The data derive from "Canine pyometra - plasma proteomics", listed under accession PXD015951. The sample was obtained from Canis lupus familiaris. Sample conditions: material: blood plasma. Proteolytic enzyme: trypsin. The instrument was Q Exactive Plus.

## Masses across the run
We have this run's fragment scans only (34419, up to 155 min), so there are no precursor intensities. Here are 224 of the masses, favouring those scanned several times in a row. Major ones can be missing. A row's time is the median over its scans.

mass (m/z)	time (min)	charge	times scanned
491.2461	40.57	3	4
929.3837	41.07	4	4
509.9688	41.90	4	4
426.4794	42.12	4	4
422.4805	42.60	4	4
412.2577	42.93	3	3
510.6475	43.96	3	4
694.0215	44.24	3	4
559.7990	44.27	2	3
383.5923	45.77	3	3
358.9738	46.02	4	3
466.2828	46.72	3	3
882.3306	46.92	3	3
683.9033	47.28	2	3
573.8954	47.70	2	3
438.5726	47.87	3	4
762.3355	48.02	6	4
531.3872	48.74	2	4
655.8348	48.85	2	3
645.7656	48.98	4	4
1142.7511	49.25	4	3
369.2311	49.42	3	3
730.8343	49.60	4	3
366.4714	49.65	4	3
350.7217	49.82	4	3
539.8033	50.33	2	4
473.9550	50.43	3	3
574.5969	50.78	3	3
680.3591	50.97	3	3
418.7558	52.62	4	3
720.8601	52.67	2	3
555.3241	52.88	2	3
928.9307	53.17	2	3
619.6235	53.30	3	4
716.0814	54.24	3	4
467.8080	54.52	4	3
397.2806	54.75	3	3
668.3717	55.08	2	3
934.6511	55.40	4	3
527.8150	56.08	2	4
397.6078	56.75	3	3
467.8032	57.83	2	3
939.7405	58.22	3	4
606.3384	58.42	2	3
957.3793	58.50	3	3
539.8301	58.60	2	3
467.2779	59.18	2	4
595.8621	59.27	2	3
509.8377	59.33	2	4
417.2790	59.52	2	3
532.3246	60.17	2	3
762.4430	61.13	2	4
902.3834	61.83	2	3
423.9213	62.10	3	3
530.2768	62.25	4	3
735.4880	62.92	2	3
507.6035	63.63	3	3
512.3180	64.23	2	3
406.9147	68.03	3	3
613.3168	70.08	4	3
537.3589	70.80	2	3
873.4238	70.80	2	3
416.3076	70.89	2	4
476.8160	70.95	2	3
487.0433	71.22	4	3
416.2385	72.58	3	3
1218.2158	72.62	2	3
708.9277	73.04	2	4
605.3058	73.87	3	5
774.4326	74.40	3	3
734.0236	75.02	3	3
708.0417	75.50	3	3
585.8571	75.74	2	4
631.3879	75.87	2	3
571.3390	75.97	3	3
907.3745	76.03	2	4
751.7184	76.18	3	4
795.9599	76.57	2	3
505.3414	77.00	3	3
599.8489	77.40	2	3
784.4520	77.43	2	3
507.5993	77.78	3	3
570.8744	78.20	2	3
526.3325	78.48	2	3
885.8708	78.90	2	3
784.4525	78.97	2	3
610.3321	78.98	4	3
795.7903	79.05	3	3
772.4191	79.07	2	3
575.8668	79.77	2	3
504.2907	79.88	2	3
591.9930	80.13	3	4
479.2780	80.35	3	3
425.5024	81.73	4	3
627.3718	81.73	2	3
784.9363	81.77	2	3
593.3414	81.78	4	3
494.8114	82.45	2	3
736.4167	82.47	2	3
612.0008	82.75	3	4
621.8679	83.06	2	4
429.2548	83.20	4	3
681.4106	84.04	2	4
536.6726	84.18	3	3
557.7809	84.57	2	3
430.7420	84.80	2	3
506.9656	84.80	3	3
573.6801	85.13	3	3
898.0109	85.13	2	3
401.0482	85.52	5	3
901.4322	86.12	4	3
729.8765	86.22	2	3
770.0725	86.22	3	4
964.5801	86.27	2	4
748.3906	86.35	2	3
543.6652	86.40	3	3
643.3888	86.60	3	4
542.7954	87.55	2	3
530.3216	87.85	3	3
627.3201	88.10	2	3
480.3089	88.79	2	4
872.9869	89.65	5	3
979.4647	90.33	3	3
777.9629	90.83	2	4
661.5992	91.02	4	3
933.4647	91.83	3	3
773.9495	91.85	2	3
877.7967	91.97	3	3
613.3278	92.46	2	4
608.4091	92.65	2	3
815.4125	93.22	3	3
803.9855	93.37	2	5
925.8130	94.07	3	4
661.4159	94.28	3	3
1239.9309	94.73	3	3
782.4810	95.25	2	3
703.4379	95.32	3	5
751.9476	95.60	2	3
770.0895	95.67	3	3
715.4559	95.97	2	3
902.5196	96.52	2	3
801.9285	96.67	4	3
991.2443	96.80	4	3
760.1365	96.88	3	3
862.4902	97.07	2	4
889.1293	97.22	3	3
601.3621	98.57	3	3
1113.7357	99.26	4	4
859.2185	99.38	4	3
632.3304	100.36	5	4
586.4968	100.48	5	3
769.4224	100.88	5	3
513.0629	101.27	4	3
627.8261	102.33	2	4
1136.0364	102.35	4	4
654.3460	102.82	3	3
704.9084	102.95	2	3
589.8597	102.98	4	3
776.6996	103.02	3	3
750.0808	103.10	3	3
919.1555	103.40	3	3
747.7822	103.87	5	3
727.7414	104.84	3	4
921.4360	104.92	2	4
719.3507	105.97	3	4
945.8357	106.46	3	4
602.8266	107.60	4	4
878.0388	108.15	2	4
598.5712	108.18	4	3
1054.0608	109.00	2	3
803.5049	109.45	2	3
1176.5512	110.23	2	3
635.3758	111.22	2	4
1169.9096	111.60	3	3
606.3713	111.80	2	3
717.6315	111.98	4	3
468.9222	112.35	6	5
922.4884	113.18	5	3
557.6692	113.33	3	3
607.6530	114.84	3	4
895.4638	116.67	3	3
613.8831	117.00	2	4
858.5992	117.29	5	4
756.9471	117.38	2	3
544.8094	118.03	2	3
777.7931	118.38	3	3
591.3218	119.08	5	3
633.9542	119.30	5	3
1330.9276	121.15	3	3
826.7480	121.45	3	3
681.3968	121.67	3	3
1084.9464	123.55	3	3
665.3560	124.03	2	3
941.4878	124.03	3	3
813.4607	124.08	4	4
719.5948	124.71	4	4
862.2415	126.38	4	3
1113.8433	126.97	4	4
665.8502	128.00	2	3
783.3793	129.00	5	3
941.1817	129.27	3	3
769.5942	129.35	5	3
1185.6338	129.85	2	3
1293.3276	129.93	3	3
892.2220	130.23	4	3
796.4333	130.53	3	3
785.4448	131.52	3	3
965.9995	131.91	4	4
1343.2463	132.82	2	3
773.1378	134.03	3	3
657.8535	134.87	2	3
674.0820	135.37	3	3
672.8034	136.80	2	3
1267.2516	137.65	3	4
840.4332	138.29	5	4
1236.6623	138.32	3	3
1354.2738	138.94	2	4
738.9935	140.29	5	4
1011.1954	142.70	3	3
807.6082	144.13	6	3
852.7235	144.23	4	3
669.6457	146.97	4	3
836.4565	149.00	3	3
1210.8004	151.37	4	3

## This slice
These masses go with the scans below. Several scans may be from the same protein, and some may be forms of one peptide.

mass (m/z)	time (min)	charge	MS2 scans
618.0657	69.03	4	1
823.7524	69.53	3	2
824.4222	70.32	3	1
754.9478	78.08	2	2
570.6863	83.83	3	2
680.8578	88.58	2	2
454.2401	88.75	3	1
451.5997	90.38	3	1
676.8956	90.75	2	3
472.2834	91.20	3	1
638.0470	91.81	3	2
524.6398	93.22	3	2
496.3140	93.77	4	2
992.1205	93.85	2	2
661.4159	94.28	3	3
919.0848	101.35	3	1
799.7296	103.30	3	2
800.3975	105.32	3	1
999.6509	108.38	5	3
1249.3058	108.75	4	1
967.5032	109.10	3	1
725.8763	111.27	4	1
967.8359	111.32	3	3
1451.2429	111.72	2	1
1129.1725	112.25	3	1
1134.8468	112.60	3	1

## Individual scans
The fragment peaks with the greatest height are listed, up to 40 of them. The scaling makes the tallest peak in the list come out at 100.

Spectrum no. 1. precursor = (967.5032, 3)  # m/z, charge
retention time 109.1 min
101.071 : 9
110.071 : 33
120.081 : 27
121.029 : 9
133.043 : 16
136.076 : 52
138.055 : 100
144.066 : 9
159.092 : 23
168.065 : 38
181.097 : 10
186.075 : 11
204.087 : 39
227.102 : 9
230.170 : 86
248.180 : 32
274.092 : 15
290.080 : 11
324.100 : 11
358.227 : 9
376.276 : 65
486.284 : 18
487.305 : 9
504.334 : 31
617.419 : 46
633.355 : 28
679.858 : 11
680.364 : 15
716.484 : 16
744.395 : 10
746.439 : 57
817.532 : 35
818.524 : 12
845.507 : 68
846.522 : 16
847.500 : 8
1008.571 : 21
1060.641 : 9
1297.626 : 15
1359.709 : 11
Best candidate: (tmt)-QQFLVYC(cam)EIDGSGNGWTVLQK(tmt)
Est. probability: 99%
Annotated peaks:
- 101.07: immonium Q
- 120.08: immonium F
- 133.04: immonium C(cam)
- 136.08: immonium Y
- 159.09: immonium W
- 230.17: intact tag
- 290.08: int(C(cam)E)
- 324.10: int(YC(cam))
- 358.23: b1
- 376.28: y1
- 486.28: b2
- 487.31: y2-17
- 504.33: y2
- 617.42: y3
- 633.36: b3
- 679.86: y11-17(2+)
- 680.36: y11-17(2+) M+1
- 716.48: y4
- 746.44: b4
- 817.53: y5
- 845.51: b5
- 1008.57: b6
- 1060.64: y7

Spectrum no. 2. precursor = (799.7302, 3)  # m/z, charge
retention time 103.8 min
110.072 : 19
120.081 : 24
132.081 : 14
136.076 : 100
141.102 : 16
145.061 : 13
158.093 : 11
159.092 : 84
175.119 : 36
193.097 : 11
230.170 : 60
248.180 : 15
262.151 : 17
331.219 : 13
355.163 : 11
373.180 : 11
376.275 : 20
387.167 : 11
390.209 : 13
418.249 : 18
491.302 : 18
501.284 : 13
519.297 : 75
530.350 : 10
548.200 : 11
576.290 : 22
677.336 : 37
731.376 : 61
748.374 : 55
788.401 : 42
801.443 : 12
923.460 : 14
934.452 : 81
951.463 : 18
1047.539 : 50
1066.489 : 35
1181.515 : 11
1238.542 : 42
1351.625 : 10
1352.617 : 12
Best candidate: (tmt)-TSTPN(deam)GYDNGIIWATWQSR
Est. probability: 98%
Annotated peaks:
- 136.08: immonium Y
- 158.09: y1-17
- 159.09: immonium W
- 175.12: y1
- 230.17: intact tag
- 262.15: y2
- 331.22: b1
- 373.18: y3-17
- 390.21: y3
- 418.25: b2
- 491.30: a3
- 501.28: b3-18
- 519.30: b3
- 548.20: int(PN(deam)GYD)
- 576.29: y4
- 677.34: y5
- 731.38: b5
- 748.37: y6
- 788.40: b6
- 934.45: y7
- 951.46: b7
- 1047.54: y8
- 1066.49: b8

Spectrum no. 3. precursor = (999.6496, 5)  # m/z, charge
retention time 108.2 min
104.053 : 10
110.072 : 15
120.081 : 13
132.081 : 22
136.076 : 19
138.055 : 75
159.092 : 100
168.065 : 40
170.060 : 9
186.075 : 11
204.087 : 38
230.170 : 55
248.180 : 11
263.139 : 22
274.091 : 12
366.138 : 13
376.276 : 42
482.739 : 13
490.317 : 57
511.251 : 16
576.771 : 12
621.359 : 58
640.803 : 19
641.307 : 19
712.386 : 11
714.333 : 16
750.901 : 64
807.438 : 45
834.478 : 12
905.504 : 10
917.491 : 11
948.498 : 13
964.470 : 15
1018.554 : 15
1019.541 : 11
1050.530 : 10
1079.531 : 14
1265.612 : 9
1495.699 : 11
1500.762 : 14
Best candidate: (tmt)-FFTSHN(deam)GMQFSTWDNDNDK(tmt)YEGNC(cam)AEQDGSGWWMNK(tmt) as its M+2 isotope
Est. probability: 90%
Annotated peaks:
- 104.05: immonium M
- 110.07: immonium H
- 120.08: immonium F
- 136.08: immonium Y
- 159.09: immonium W
- 230.17: intact tag
- 376.28: y1
- 482.74: b6(2+)
- 490.32: y2
- 511.25: b7(2+)
- 576.77: b8(2+)
- 621.36: y3
- 640.80: b9(2+)
- 641.31: b9(2+) M+1
- 712.39: b4
- 714.33: b10(2+)
- 807.44: y4
- 964.47: b6
- 1050.53: y6

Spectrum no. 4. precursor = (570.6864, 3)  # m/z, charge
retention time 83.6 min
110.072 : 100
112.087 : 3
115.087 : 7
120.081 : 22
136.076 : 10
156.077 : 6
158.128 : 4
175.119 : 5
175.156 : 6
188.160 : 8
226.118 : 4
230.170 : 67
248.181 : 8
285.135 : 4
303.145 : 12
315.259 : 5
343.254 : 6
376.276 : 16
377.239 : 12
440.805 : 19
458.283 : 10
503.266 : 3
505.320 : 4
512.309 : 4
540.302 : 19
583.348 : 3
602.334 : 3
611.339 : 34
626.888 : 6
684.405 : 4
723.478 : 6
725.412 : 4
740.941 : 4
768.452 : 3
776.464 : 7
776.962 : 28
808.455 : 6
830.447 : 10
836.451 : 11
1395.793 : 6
Best candidate: (tmt)-LDGSLDFK(tmt)K(tmt)
Est. probability: 99%
Annotated peaks:
- 120.08: immonium F
- 230.17: intact tag
- 315.26: a1
- 343.25: b1
- 376.28: y1
- 440.81: y3(2+)
- 458.28: b2
- 602.33: b4
- 626.89: y7(2+)
- 684.41: y8(2+)
- 830.45: b6

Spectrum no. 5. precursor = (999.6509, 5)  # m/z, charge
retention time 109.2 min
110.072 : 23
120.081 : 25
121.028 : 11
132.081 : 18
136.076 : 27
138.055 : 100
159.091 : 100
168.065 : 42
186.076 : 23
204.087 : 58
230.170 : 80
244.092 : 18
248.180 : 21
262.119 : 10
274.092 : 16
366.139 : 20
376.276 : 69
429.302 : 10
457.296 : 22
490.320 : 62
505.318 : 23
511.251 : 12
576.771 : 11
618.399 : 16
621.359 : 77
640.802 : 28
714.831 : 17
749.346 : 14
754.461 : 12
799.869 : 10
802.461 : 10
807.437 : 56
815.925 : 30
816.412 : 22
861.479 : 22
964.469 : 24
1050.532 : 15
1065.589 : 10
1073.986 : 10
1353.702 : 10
Best candidate: (tmt)-FFTSHN(deam)GMQFSTWDNDNDK(tmt)YEGNC(cam)AEQDGSGWWMNK(tmt) as its M+2 isotope
Est. probability: 90%
Annotated peaks:
- 110.07: immonium H
- 120.08: immonium F
- 136.08: immonium Y
- 159.09: immonium W
- 230.17: intact tag
- 244.09: int(QD)
- 376.28: y1
- 490.32: y2
- 511.25: b7(2+)
- 576.77: b8(2+)
- 621.36: y3
- 640.80: b9(2+)
- 749.35: b11-17(2+)
- 799.87: b12-17(2+)
- 807.44: y4
- 964.47: b6
- 1050.53: y6

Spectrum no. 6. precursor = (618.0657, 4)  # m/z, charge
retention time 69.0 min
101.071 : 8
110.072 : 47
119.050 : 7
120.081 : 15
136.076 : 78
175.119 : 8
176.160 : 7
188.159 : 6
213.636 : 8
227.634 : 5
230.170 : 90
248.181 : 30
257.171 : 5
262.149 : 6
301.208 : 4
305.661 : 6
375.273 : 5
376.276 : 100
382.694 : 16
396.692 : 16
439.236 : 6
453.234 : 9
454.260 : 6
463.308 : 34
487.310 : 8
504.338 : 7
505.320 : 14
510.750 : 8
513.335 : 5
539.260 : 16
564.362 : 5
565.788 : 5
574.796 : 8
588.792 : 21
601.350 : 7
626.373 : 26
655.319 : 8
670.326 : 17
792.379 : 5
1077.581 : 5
Best candidate: (tmt)-C(cam)HAGHLN(deam)GVYYQGGVYSK(tmt)
Est. probability: 98%
Annotated peaks:
- 101.07: immonium Q
- 110.07: immonium H
- 136.08: immonium Y
- 230.17: intact tag
- 376.28: y1
- 396.69: b5(2+)
- 453.23: b6(2+)
- 463.31: y2
- 510.75: b7(2+)
- 539.26: b8(2+)
- 588.79: b9(2+)
- 626.37: y3
- 655.32: b4
- 670.33: b10(2+)
- 792.38: b5

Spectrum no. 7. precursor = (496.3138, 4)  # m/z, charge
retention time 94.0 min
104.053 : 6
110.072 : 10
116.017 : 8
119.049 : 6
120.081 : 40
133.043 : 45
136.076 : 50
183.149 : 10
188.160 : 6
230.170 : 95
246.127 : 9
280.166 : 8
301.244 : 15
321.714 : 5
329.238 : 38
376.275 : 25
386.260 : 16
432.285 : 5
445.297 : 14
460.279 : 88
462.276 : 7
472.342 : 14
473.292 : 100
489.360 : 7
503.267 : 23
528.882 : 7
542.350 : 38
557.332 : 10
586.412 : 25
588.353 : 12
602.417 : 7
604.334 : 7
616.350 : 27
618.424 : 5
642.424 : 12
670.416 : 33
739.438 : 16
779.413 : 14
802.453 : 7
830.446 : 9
Best candidate: (tmt)-ESGLYFIK(tmt)PLK(tmt)
Est. probability: 99%
Annotated peaks:
- 120.08: immonium F
- 136.08: immonium Y
- 230.17: intact tag
- 376.28: y1
- 472.34: y4(2+)
- 489.36: y2
- 503.27: b3
- 528.88: y5(2+)
- 586.41: y3
- 588.35: a4
- 602.42: y6(2+)
- 616.35: b4
- 779.41: b5

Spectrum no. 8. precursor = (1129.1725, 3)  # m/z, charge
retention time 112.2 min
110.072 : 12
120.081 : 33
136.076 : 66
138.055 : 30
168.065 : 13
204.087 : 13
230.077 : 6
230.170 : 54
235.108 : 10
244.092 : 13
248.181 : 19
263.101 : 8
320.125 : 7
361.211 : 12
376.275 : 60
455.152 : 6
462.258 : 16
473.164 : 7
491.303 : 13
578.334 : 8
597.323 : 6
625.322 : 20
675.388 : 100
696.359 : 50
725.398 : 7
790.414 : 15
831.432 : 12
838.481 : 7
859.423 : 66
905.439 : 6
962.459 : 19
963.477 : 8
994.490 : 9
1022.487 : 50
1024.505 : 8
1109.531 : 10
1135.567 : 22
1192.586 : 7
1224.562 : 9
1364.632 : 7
Best candidate: (tmt)-MTYAYYIGGDAGDAFDGYDFGDDPSDK(tmt) as its M+1 isotope
Est. probability: 99%
Annotated peaks:
- 120.08: immonium F
- 136.08: immonium Y
- 230.08: int(GGD)
- 230.17: intact tag
- 235.11: int(YA)
- 244.09: int(GDA)
- 263.10: int(FD)
- 320.13: int(FDG)
- 361.21: b1
- 376.28: y1
- 462.26: b2
- 491.30: y2
- 578.33: y3
- 597.32: a3
- 625.32: b3
- 675.39: y4
- 696.36: b4
- 790.41: y5
- 831.43: a5
- 859.42: b5
- 905.44: y6
- 962.46: y7
- 994.49: a6
- 1022.49: b6
- 1109.53: y8
- 1135.57: b7
- 1192.59: b8
- 1224.56: y9
- 1364.63: b10

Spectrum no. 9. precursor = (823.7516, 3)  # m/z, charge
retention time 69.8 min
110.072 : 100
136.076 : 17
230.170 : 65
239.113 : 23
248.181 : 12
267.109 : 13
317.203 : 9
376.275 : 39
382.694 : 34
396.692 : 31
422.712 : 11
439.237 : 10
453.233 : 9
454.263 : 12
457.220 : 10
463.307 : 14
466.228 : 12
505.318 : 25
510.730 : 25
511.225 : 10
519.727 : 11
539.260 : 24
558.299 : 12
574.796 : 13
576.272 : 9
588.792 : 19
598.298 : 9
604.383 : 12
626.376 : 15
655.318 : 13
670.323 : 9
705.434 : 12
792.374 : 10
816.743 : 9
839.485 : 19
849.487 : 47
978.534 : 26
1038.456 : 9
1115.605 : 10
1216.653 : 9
The same neutral mass as scan 6, in a different charge state. Shared peaks include scan 6's b5(2+), b6(2+), b8(2+), b9(2+), b10(2+), y1, y2 and y3.
Best candidate: (tmt)-C(cam)HAGHLN(deam)GVYYQGGVYSK(tmt)
Est. probability: 95%
Annotated peaks:
- 110.07: immonium H
- 136.08: immonium Y
- 230.17: intact tag
- 376.28: y1
- 396.69: b5(2+)
- 453.23: b6(2+)
- 463.31: y2
- 539.26: b8(2+)
- 588.79: b9(2+)
- 598.30: b3
- 626.38: y3
- 655.32: b4
- 670.32: b10(2+)
- 792.37: b5
- 839.49: y6

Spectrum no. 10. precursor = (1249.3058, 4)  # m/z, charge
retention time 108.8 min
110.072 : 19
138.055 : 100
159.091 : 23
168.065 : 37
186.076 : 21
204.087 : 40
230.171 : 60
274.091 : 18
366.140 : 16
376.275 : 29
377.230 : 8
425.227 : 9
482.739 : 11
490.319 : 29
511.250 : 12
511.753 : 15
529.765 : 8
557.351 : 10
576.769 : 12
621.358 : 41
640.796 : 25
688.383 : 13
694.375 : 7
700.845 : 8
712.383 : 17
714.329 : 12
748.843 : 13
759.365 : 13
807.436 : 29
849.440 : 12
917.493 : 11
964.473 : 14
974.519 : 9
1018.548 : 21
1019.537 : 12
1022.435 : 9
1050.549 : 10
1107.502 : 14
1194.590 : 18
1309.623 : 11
Best candidate: (tmt)-FFTSHN(deam)GMQFSTWDNDNDK(tmt)YEGNC(cam)AEQDGSGWWMNK(tmt) as its M+2 isotope
Est. probability: 90%
Annotated peaks:
- 110.07: immonium H
- 159.09: immonium W
- 230.17: intact tag
- 376.28: y1
- 425.23: b5(2+)
- 482.74: b6(2+)
- 490.32: y2
- 511.25: b7(2+)
- 511.75: b7(2+) M+1
- 576.77: b8(2+)
- 621.36: y3
- 640.80: b9(2+)
- 694.38: b4-18
- 712.38: b4
- 714.33: b10(2+)
- 748.84: b11-18(2+)
- 807.44: y4
- 849.44: b5
- 964.47: b6
- 1050.55: y6
- 1194.59: y8
- 1309.62: y9

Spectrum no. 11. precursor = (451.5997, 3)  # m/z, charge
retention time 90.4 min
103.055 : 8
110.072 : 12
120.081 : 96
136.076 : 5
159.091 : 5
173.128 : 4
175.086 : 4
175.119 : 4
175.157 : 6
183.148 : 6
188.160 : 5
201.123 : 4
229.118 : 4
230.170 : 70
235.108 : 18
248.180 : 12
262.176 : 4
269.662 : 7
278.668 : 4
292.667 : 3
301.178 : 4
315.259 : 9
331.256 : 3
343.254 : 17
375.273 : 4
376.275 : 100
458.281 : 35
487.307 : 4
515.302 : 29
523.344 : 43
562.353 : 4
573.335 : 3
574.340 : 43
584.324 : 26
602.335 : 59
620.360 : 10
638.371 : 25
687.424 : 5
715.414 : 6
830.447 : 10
Relative to scan 4, this peptide measures about 357.26 Da lighter. Recurring here: scan 4's b1, b2, b4, b6 and y1. Moved by the same mass, divided by the ion's charge: scan 4's y3(2+) to 262.18 (y2(2+) here).
Best candidate: (tmt)-LDGSLDFK(tmt)
Est. probability: 99%
Annotated peaks:
- 120.08: immonium F
- 173.13: int(SL-28)
- 201.12: int(SL)
- 229.12: int(LD)
- 230.17: intact tag
- 262.18: y2(2+)
- 315.26: a1
- 343.25: b1
- 376.28: y1
- 458.28: b2
- 487.31: a3
- 515.30: b3
- 523.34: y2
- 574.34: a4
- 584.32: b4-18
- 602.34: b4
- 620.36: y3-18
- 638.37: y3
- 687.42: a5
- 715.41: b5
- 830.45: b6

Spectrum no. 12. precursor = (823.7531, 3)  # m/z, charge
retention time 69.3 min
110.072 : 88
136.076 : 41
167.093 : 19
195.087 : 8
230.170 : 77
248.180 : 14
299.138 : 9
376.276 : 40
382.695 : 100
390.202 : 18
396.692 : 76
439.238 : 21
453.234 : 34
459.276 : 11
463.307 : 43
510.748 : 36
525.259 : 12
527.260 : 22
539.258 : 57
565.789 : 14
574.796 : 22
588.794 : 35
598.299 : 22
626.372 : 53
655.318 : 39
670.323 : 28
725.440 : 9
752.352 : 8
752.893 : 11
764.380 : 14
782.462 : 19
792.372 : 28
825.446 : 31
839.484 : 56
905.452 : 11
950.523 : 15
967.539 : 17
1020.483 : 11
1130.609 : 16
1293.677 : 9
Same neutral mass as scan 6, at another charge and at about the same time. The peaks in common include that scan's b6(2+), b7(2+), b8(2+), b9(2+), b10(2+), y1, y2 and y3.
Best candidate: (tmt)-C(cam)HAGHLN(deam)GVYYQGGVYSK(tmt)
Est. probability: 99%
Annotated peaks:
- 110.07: immonium H
- 136.08: immonium Y
- 167.09: int(GH-28)
- 195.09: int(GH)
- 230.17: intact tag
- 376.28: y1
- 390.20: b1
- 396.69: b5(2+)
- 453.23: b6(2+)
- 463.31: y2
- 510.75: b7(2+)
- 527.26: b2
- 539.26: b8(2+)
- 588.79: b9(2+)
- 598.30: b3
- 626.37: y3
- 655.32: b4
- 670.32: b10(2+)
- 725.44: y4
- 764.38: a5
- 782.46: y5
- 792.37: b5
- 839.48: y6
- 950.52: y7-17
- 967.54: y7
- 1020.48: b7
- 1130.61: y8
- 1293.68: y9

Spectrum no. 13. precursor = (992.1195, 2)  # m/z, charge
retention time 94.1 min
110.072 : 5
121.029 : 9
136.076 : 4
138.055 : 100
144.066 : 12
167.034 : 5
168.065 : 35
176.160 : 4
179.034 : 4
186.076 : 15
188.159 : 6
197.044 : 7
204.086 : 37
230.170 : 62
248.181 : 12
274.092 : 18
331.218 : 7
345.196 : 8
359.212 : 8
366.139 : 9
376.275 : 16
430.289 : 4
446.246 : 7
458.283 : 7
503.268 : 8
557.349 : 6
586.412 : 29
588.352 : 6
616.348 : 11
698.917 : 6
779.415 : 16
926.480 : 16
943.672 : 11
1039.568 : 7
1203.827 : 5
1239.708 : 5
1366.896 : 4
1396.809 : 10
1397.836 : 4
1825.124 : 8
Best candidate: (tmt)-ESGLYFIK(tmt)PLK(tmt) as its M+1 isotope
Est. probability: 99%
Annotated peaks:
- 136.08: immonium Y
- 230.17: intact tag
- 331.22: a1
- 359.21: b1
- 376.28: y1
- 446.25: b2
- 503.27: b3
- 586.41: y3
- 616.35: b4
- 698.92: b8(2+)
- 779.42: b5
- 926.48: b6
- 943.67: y4
- 1039.57: b7
- 1203.83: y6
- 1366.90: y7
- 1396.81: b8

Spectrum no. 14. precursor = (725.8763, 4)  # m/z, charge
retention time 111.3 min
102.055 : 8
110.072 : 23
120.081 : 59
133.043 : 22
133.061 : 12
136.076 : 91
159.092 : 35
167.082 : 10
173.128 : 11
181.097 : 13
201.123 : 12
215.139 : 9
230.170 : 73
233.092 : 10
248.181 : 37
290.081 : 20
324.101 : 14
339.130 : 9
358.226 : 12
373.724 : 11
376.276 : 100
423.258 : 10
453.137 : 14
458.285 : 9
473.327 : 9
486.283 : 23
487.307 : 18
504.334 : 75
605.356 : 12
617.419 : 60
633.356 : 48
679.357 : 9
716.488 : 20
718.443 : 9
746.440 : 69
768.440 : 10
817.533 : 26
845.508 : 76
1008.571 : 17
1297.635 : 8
The same neutral mass as scan 1, in a different charge state, but 2 min later. Shared peaks include scan 1's b4, b5, b6, y1, y2, y3, y4 and y5.
Best candidate: (tmt)-QQFLVYC(cam)EIDGSGNGWTVLQK(tmt)
Est. probability: 90%
Annotated peaks:
- 102.06: immonium E
- 120.08: immonium F
- 133.04: immonium C(cam)
- 136.08: immonium Y
- 159.09: immonium W
- 173.13: int(TV-28)
- 201.12: int(TV)
- 230.17: intact tag
- 290.08: int(C(cam)E)
- 324.10: int(YC(cam))
- 358.23: b1
- 376.28: y1
- 486.28: b2
- 487.31: y2-17
- 504.33: y2
- 605.36: a3
- 617.42: y3
- 633.36: b3
- 716.49: y4
- 718.44: a4
- 746.44: b4
- 817.53: y5
- 845.51: b5
- 1008.57: b6
- 1297.64: b8

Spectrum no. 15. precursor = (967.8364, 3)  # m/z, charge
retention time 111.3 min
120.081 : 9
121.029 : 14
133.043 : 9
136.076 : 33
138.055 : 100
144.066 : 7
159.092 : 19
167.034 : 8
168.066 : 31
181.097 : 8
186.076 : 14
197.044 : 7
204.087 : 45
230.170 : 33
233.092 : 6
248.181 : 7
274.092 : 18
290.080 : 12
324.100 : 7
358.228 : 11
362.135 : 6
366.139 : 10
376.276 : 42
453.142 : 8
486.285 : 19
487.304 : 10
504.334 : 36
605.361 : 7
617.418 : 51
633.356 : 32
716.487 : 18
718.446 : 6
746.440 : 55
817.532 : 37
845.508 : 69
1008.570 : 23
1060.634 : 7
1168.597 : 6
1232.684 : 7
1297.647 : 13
Compared with scan 1, the neutral mass is about 1.00 Da heavier. Recurring here: scan 1's b5, b6, y1, y2, y3, y4, y5 and y7.
Best candidate: (tmt)-QQFLVYC(cam)EIDGSGN(deam)GWTVLQK(tmt)
Est. probability: 95%
Annotated peaks:
- 120.08: immonium F
- 133.04: immonium C(cam)
- 136.08: immonium Y
- 159.09: immonium W
- 230.17: intact tag
- 290.08: int(C(cam)E)
- 324.10: int(YC(cam))
- 358.23: b1
- 376.28: y1
- 453.14: int(YC(cam)E)
- 486.29: b2
- 487.30: y2-17
- 504.33: y2
- 605.36: a3
- 617.42: y3
- 633.36: b3
- 716.49: y4
- 718.45: a4
- 746.44: b4
- 817.53: y5
- 845.51: b5
- 1008.57: b6
- 1060.63: y7
- 1168.60: b7
- 1232.68: y9
- 1297.65: b8

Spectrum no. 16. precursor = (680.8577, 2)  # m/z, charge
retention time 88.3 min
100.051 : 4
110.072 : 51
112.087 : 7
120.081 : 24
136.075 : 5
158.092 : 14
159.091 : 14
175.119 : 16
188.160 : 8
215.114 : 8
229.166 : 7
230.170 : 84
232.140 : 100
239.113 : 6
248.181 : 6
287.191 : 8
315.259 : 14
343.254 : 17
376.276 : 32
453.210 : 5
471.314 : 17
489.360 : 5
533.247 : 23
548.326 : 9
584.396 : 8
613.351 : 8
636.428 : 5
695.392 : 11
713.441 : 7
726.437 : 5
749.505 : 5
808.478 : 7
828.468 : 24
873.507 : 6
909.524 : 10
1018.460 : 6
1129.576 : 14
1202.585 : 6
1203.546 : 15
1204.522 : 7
Best candidate: (tmt)-IQLEDWN(deam)GR
Est. probability: 99%
Annotated peaks:
- 112.09: immonium R-17
- 158.09: y1-17
- 159.09: immonium W
- 175.12: y1
- 215.11: y2-17
- 230.17: intact tag
- 232.14: y2
- 315.26: a1
- 343.25: b1
- 471.31: b2
- 533.25: y4
- 584.40: b3
- 713.44: b4
- 828.47: b5
- 1018.46: y8
- 1129.58: b7

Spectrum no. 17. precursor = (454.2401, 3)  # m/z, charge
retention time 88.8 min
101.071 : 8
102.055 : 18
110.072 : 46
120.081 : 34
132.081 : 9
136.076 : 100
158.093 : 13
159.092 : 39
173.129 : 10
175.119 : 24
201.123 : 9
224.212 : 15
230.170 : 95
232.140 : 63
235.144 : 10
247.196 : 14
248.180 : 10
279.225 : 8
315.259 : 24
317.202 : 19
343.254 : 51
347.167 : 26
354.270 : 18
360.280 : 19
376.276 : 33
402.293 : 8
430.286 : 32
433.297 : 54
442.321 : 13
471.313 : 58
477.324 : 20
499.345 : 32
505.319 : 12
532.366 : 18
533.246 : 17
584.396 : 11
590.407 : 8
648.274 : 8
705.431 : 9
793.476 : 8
The same neutral mass as scan 16, at another charge and at about the same time. Recurring here: scan 16's b1, b2, b3, y1, y2 and y4.
Best candidate: (tmt)-IQLEDWN(deam)GR
Est. probability: 99%
Annotated peaks:
- 101.07: immonium Q
- 102.06: immonium E
- 158.09: y1-17
- 159.09: immonium W
- 175.12: y1
- 230.17: intact tag
- 232.14: y2
- 315.26: a1
- 343.25: b1
- 347.17: y3
- 471.31: b2
- 533.25: y4
- 584.40: b3
- 648.27: y5

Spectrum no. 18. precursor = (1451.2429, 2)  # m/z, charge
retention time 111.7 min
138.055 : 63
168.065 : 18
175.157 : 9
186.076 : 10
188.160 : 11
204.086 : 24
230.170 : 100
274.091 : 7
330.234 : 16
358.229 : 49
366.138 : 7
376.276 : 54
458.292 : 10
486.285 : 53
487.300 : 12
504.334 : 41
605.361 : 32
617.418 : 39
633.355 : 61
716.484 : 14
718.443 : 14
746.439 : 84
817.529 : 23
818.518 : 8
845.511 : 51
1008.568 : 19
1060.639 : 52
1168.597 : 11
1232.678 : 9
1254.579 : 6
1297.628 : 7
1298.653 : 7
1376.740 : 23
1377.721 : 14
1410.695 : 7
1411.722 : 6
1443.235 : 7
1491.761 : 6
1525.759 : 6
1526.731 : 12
The same neutral mass as scan 15, in a different charge state and at about the same time. The peaks in common include that scan's b8, y1, y2, y3, y4, y5, y7 and y9.
Best candidate: (tmt)-QQFLVYC(cam)EIDGSGN(deam)GWTVLQK(tmt)
Est. probability: 98%
Annotated peaks:
- 230.17: intact tag
- 330.23: a1
- 358.23: b1
- 376.28: y1
- 458.29: a2
- 486.29: b2
- 487.30: y2-17
- 504.33: y2
- 605.36: a3
- 617.42: y3
- 633.36: b3
- 716.48: y4
- 718.44: a4
- 746.44: b4
- 817.53: y5
- 845.51: b5
- 1008.57: b6
- 1060.64: y7
- 1168.60: b7
- 1232.68: y9
- 1297.63: b8
- 1376.74: y11
- 1491.76: y12
- 1525.76: b10

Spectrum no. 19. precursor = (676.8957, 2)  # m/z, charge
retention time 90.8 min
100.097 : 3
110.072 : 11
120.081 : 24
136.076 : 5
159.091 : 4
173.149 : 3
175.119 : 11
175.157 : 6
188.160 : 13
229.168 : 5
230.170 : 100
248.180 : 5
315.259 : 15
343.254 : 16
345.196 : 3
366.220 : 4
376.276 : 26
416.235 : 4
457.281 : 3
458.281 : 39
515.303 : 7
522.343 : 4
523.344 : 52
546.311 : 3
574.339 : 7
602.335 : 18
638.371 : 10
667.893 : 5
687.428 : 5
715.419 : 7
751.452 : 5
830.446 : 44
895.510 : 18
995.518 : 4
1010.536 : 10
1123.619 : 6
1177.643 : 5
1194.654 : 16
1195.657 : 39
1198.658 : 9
The same neutral mass as scan 11, in a different charge state and at about the same time. The peaks in common include that scan's b2, b3, b4, b5, b6, y1, y2 and y3.
Best candidate: (tmt)-LDGSLDFK(tmt)
Est. probability: 99%
Annotated peaks:
- 120.08: immonium F
- 230.17: intact tag
- 315.26: a1
- 343.25: b1
- 376.28: y1
- 458.28: b2
- 515.30: b3
- 523.34: y2
- 574.34: a4
- 602.34: b4
- 638.37: y3
- 667.89: prec-18(2+)
- 687.43: a5
- 715.42: b5
- 751.45: y4
- 830.45: b6
- 895.51: y6
- 1010.54: y7

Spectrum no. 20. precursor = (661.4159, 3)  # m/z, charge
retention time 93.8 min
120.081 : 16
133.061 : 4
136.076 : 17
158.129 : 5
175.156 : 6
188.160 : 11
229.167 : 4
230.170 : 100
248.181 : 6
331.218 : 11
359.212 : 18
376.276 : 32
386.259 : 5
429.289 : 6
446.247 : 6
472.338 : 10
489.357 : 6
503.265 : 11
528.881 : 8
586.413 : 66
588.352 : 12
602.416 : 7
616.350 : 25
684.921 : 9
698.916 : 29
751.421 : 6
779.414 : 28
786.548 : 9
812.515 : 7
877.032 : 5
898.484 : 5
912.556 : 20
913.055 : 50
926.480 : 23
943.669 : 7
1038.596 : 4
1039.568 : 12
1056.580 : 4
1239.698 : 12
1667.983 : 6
The same neutral mass as scan 7, in a different charge state and at about the same time. Recurring here: scan 7's b4, b5, y1, y2, y3, y4(2+), y5(2+) and y6(2+).
Best candidate: (tmt)-ESGLYFIK(tmt)PLK(tmt)
Est. probability: 99%
Annotated peaks:
- 120.08: immonium F
- 136.08: immonium Y
- 230.17: intact tag
- 331.22: a1
- 359.21: b1
- 376.28: y1
- 446.25: b2
- 472.34: y4(2+)
- 489.36: y2
- 503.27: b3
- 528.88: y5(2+)
- 586.41: y3
- 588.35: a4
- 602.42: y6(2+)
- 616.35: b4
- 698.92: b8(2+)
- 751.42: a5
- 779.41: b5
- 812.52: y10(2+)
- 898.48: a6
- 926.48: b6
- 943.67: y4
- 1039.57: b7

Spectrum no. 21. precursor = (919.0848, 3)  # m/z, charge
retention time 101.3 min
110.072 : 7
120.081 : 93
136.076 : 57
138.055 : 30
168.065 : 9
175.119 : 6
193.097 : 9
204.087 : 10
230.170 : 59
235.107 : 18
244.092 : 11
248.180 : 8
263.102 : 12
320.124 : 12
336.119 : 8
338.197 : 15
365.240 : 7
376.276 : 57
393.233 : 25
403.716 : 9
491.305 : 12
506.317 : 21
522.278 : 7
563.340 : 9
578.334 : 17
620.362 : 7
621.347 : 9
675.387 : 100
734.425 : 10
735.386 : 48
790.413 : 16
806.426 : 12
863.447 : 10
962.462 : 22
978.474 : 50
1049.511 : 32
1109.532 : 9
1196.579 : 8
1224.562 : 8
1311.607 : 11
Best candidate: (tmt)-YIGGDAGDAFDGYDFGDDPSDK(tmt)
Est. probability: 99%
Annotated peaks:
- 120.08: immonium F
- 136.08: immonium Y
- 230.17: intact tag
- 235.11: int(FD-28)
- 244.09: int(GDA)
- 263.10: int(FD)
- 320.12: int(FDG)
- 336.12: int(DGY)
- 338.20: y4(2+)
- 365.24: a1
- 376.28: y1
- 393.23: b1
- 491.31: y2
- 506.32: b2
- 563.34: b3
- 578.33: y3
- 620.36: b4
- 675.39: y4
- 735.39: b5
- 790.41: y5
- 806.43: b6
- 863.45: b7
- 962.46: y7
- 978.47: b8
- 1049.51: b9
- 1109.53: y8
- 1196.58: b10
- 1224.56: y9
- 1311.61: b11

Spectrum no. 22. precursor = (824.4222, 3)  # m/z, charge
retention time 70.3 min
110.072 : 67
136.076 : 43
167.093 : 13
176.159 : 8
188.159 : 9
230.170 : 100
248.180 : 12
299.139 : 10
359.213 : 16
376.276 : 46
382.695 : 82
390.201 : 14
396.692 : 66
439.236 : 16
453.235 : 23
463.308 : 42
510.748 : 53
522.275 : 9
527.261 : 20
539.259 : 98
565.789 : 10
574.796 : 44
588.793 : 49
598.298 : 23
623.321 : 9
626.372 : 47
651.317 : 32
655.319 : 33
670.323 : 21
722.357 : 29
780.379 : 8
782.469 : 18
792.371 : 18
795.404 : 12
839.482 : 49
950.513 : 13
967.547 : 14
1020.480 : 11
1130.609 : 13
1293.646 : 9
Best candidate: (tmt)-C(cam)HAGHLN(deam)GVYYQGGVYSK(tmt) as its M+2 isotope
Est. probability: 90%
Annotated peaks:
- 110.07: immonium H
- 136.08: immonium Y
- 230.17: intact tag
- 376.28: y1
- 390.20: b1
- 396.69: b5(2+)
- 453.24: b6(2+)
- 463.31: y2
- 510.75: b7(2+)
- 527.26: b2
- 539.26: b8(2+)
- 588.79: b9(2+)
- 598.30: b3
- 626.37: y3
- 655.32: b4
- 670.32: b10(2+)
- 782.47: y5
- 792.37: b5
- 839.48: y6
- 950.51: y7-17
- 967.55: y7
- 1020.48: b7
- 1130.61: y8

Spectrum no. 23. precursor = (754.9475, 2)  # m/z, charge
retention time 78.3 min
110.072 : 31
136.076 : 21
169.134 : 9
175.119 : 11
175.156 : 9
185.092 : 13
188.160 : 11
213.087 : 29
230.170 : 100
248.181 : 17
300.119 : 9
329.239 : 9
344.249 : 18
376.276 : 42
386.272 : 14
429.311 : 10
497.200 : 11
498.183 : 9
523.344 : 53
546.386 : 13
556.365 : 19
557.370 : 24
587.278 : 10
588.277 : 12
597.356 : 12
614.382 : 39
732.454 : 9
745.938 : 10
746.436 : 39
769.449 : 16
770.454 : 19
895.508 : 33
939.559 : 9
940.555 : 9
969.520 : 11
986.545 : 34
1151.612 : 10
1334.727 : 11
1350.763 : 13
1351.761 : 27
Against scan 11, the neutral mass is about 156.10 Da heavier. Recurring here: that scan's y1 and y2. Moved by the same mass: that scan's b2 to 614.38 (b3 here), b6 to 986.55 (b7 here).
Best candidate: (tmt)-RLDGSLDFK(tmt)
Est. probability: 98%
Annotated peaks:
- 230.17: intact tag
- 376.28: y1
- 386.27: b1
- 523.34: y2
- 597.36: b3-17
- 614.38: b3
- 745.94: prec-18(2+)
- 746.44: prec-17(2+)
- 895.51: y6
- 969.52: b7-17
- 986.55: b7

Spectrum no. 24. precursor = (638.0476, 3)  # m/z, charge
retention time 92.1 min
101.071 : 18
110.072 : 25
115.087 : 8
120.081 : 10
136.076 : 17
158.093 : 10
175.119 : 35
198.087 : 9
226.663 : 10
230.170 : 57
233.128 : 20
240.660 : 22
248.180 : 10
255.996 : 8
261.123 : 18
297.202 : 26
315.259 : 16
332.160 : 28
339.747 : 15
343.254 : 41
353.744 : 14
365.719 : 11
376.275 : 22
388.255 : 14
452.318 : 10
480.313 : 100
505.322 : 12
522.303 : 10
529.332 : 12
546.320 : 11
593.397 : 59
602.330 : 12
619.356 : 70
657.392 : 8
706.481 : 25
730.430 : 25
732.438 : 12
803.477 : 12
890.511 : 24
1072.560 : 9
Best candidate: (tmt)-IHLISTQSAIPYALR
Est. probability: 99%
Annotated peaks:
- 101.07: immonium Q
- 110.07: immonium H
- 136.08: immonium Y
- 158.09: y1-17
- 175.12: y1
- 230.17: intact tag
- 233.13: int(PY-28)
- 240.66: b2(2+)
- 261.12: int(PY)
- 297.20: b3(2+)
- 315.26: a1
- 332.16: int(PYA)
- 343.25: b1
- 353.74: b4(2+)
- 388.26: b5-18(2+)
- 452.32: a2
- 480.31: b2
- 522.30: y4
- 546.32: b8-18(2+)
- 593.40: b3
- 602.33: y5-17
- 619.36: y5
- 706.48: b4
- 732.44: y6
- 803.48: y7
- 890.51: y8

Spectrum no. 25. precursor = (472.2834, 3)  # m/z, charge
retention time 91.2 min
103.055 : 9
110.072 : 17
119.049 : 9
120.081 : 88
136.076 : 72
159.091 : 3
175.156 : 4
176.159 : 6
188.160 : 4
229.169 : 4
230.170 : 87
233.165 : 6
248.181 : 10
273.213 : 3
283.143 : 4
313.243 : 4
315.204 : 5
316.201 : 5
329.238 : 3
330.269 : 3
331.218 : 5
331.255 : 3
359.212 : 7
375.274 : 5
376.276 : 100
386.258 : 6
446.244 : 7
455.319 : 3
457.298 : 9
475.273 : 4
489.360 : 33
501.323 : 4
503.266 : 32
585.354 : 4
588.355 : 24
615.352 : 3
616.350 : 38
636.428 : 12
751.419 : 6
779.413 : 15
Relative to scan 20, this peptide measures about 567.40 Da lighter. The peaks in common include scan 20's b1, b2, b3, b4, b5, y1 and y2.
Best candidate: (tmt)-ESGLYFIK(tmt)
Est. probability: 99%
Annotated peaks:
- 120.08: immonium F
- 136.08: immonium Y
- 230.17: intact tag
- 331.22: a1
- 359.21: b1
- 376.28: y1
- 446.24: b2
- 475.27: a3
- 489.36: y2
- 503.27: b3
- 588.36: a4
- 616.35: b4
- 636.43: y3
- 751.42: a5
- 779.41: b5

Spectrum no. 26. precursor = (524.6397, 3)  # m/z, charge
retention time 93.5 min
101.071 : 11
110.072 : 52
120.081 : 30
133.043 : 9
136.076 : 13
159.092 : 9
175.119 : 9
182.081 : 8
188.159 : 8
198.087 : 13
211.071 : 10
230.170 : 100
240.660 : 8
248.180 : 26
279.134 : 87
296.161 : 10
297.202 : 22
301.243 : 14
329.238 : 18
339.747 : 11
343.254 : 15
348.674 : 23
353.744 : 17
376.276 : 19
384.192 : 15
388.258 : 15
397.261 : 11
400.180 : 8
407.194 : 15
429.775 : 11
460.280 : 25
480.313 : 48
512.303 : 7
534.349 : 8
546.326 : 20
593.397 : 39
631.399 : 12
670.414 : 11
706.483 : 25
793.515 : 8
Relative to scan 24, this peptide measures about 340.22 Da lighter. The peaks in common include scan 24's b1, b2, b2(2+), b3, b3(2+), b4 and b4(2+). Shifted by that mass: scan 24's y4 to 182.08 (y1 here), y5 to 279.13 (y2 here).
Best candidate: (tmt)-IHLISTQSAIPY
Est. probability: 99%
Annotated peaks:
- 101.07: immonium Q
- 110.07: immonium H
- 136.08: immonium Y
- 182.08: y1
- 230.17: intact tag
- 240.66: b2(2+)
- 279.13: y2
- 297.20: b3(2+)
- 343.25: b1
- 353.74: b4(2+)
- 388.26: b5-18(2+)
- 397.26: b5(2+)
- 480.31: b2
- 546.33: b8-18(2+)
- 593.40: b3
- 706.48: b4
- 793.52: b5

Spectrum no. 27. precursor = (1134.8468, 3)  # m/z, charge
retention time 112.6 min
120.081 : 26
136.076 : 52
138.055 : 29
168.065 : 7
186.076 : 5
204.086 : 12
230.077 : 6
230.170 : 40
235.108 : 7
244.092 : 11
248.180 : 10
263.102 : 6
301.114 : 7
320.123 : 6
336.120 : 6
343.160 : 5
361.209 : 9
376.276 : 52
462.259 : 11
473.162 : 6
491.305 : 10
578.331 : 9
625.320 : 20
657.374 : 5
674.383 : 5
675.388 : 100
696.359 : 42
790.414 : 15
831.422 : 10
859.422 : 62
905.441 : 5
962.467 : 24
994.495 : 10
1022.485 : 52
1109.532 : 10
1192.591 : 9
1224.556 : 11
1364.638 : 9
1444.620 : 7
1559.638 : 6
Best candidate: (tmt)-MTYAYYIGGDAGDAFDGYDFGDDP(ox)SDK(tmt) as its M+2 isotope
Est. probability: 65%
Close rivals: (tmt)-M(ox)TYAYYIGGDAGDAFDGYDFGDDPSDK(tmt) as its M+2 isotope 25%
The site of the modification is ambiguous.
Annotated peaks (top candidate):
- 120.08: immonium F
- 136.08: immonium Y
- 230.08: int(GGD)
- 230.17: intact tag
- 235.11: int(YA)
- 244.09: int(GDA)
- 263.10: int(FD)
- 301.11: int(GGDA)
- 320.12: int(FDG)
- 336.12: int(DGY)
- 343.16: int(IGGD)
- 361.21: b1
- 376.28: y1
- 462.26: b2
- 491.31: y2
- 578.33: y3
- 625.32: b3
- 696.36: b4
- 831.42: a5
- 859.42: b5
- 994.50: a6
- 1022.49: b6
- 1192.59: b8
- 1364.64: b10

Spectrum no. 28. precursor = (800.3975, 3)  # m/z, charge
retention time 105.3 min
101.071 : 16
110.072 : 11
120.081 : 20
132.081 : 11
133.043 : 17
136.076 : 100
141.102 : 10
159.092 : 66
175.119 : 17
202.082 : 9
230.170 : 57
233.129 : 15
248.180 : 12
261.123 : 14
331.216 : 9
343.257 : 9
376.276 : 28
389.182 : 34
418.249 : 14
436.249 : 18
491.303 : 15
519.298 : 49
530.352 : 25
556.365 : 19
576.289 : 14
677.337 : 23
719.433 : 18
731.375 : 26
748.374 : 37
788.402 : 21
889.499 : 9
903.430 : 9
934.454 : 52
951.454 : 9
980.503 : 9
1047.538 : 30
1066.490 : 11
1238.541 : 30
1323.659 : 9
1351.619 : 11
Best candidate: (tmt)-TSTPN(deam)GYDNGIIWATWQSR as its M+2 isotope
Est. probability: 90%
Annotated peaks:
- 101.07: immonium Q
- 136.08: immonium Y
- 159.09: immonium W
- 175.12: y1
- 230.17: intact tag
- 331.22: b1
- 418.25: b2
- 491.30: a3
- 519.30: b3
- 576.29: y4
- 677.34: y5
- 731.38: b5
- 748.37: y6
- 788.40: b6
- 934.45: y7
- 951.45: b7
- 1047.54: y8
- 1066.49: b8

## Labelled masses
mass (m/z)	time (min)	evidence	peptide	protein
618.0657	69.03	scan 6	(tmt)-C(cam)HAGHLN(deam)GVYYQGGVYSK(tmt)	FGG
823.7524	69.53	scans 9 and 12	(tmt)-C(cam)HAGHLN(deam)GVYYQGGVYSK(tmt)	FGG
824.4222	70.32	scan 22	(tmt)-C(cam)HAGHLN(deam)GVYYQGGVYSK(tmt) as its M+2 isotope	FGG
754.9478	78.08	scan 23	(tmt)-RLDGSLDFK(tmt)	FGG
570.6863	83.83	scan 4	(tmt)-LDGSLDFK(tmt)K(tmt)	FGG
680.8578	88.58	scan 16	(tmt)-IQLEDWN(deam)GR	FGG
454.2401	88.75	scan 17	(tmt)-IQLEDWN(deam)GR	FGG
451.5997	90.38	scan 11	(tmt)-LDGSLDFK(tmt)	FGG
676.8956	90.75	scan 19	(tmt)-LDGSLDFK(tmt)	FGG
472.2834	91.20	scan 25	(tmt)-ESGLYFIK(tmt)	FGG
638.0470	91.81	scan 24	(tmt)-IHLISTQSAIPYALR	FGG
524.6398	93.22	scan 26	(tmt)-IHLISTQSAIPY	FGG
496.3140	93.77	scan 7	(tmt)-ESGLYFIK(tmt)PLK(tmt)	FGG
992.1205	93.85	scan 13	(tmt)-ESGLYFIK(tmt)PLK(tmt) as its M+1 isotope	FGG
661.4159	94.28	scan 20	(tmt)-ESGLYFIK(tmt)PLK(tmt)	FGG
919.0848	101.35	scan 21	(tmt)-YIGGDAGDAFDGYDFGDDPSDK(tmt)	FGG
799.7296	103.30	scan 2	(tmt)-TSTPN(deam)GYDNGIIWATWQSR	FGG
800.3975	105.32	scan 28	(tmt)-TSTPN(deam)GYDNGIIWATWQSR as its M+2 isotope	FGG
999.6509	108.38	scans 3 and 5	(tmt)-FFTSHN(deam)GMQFSTWDNDNDK(tmt)YEGNC(cam)AEQDGSGWWMNK(tmt) as its M+2 isotope	FGG
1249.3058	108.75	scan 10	(tmt)-FFTSHN(deam)GMQFSTWDNDNDK(tmt)YEGNC(cam)AEQDGSGWWMNK(tmt) as its M+2 isotope	FGG
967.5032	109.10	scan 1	(tmt)-QQFLVYC(cam)EIDGSGNGWTVLQK(tmt)	FGG
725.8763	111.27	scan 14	(tmt)-QQFLVYC(cam)EIDGSGNGWTVLQK(tmt)	FGG
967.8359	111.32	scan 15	(tmt)-QQFLVYC(cam)EIDGSGN(deam)GWTVLQK(tmt)	FGG
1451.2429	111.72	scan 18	(tmt)-QQFLVYC(cam)EIDGSGN(deam)GWTVLQK(tmt)	FGG
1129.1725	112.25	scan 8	(tmt)-MTYAYYIGGDAGDAFDGYDFGDDPSDK(tmt) as its M+1 isotope	FGG
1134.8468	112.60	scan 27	(tmt)-MTYAYYIGGDAGDAFDGYDFGDDP(ox)SDK(tmt) as its M+2 isotope (site uncertain)	FGG

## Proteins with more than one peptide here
- Scans 1, 2, 3, 4, 5, 6, 7, 8, 9, 10, 11, 12, 13, 14, 15, 16, 17, 18, 19, 20, 21, 22, 23, 24, 25, 26, 27 and 28: 14 peptides of Fibrinogen gamma chain (FGG, A0A8P0TNR1). These scans cover residues 189-199, 202-232, 259-282 and 302-401 of its 445 residues.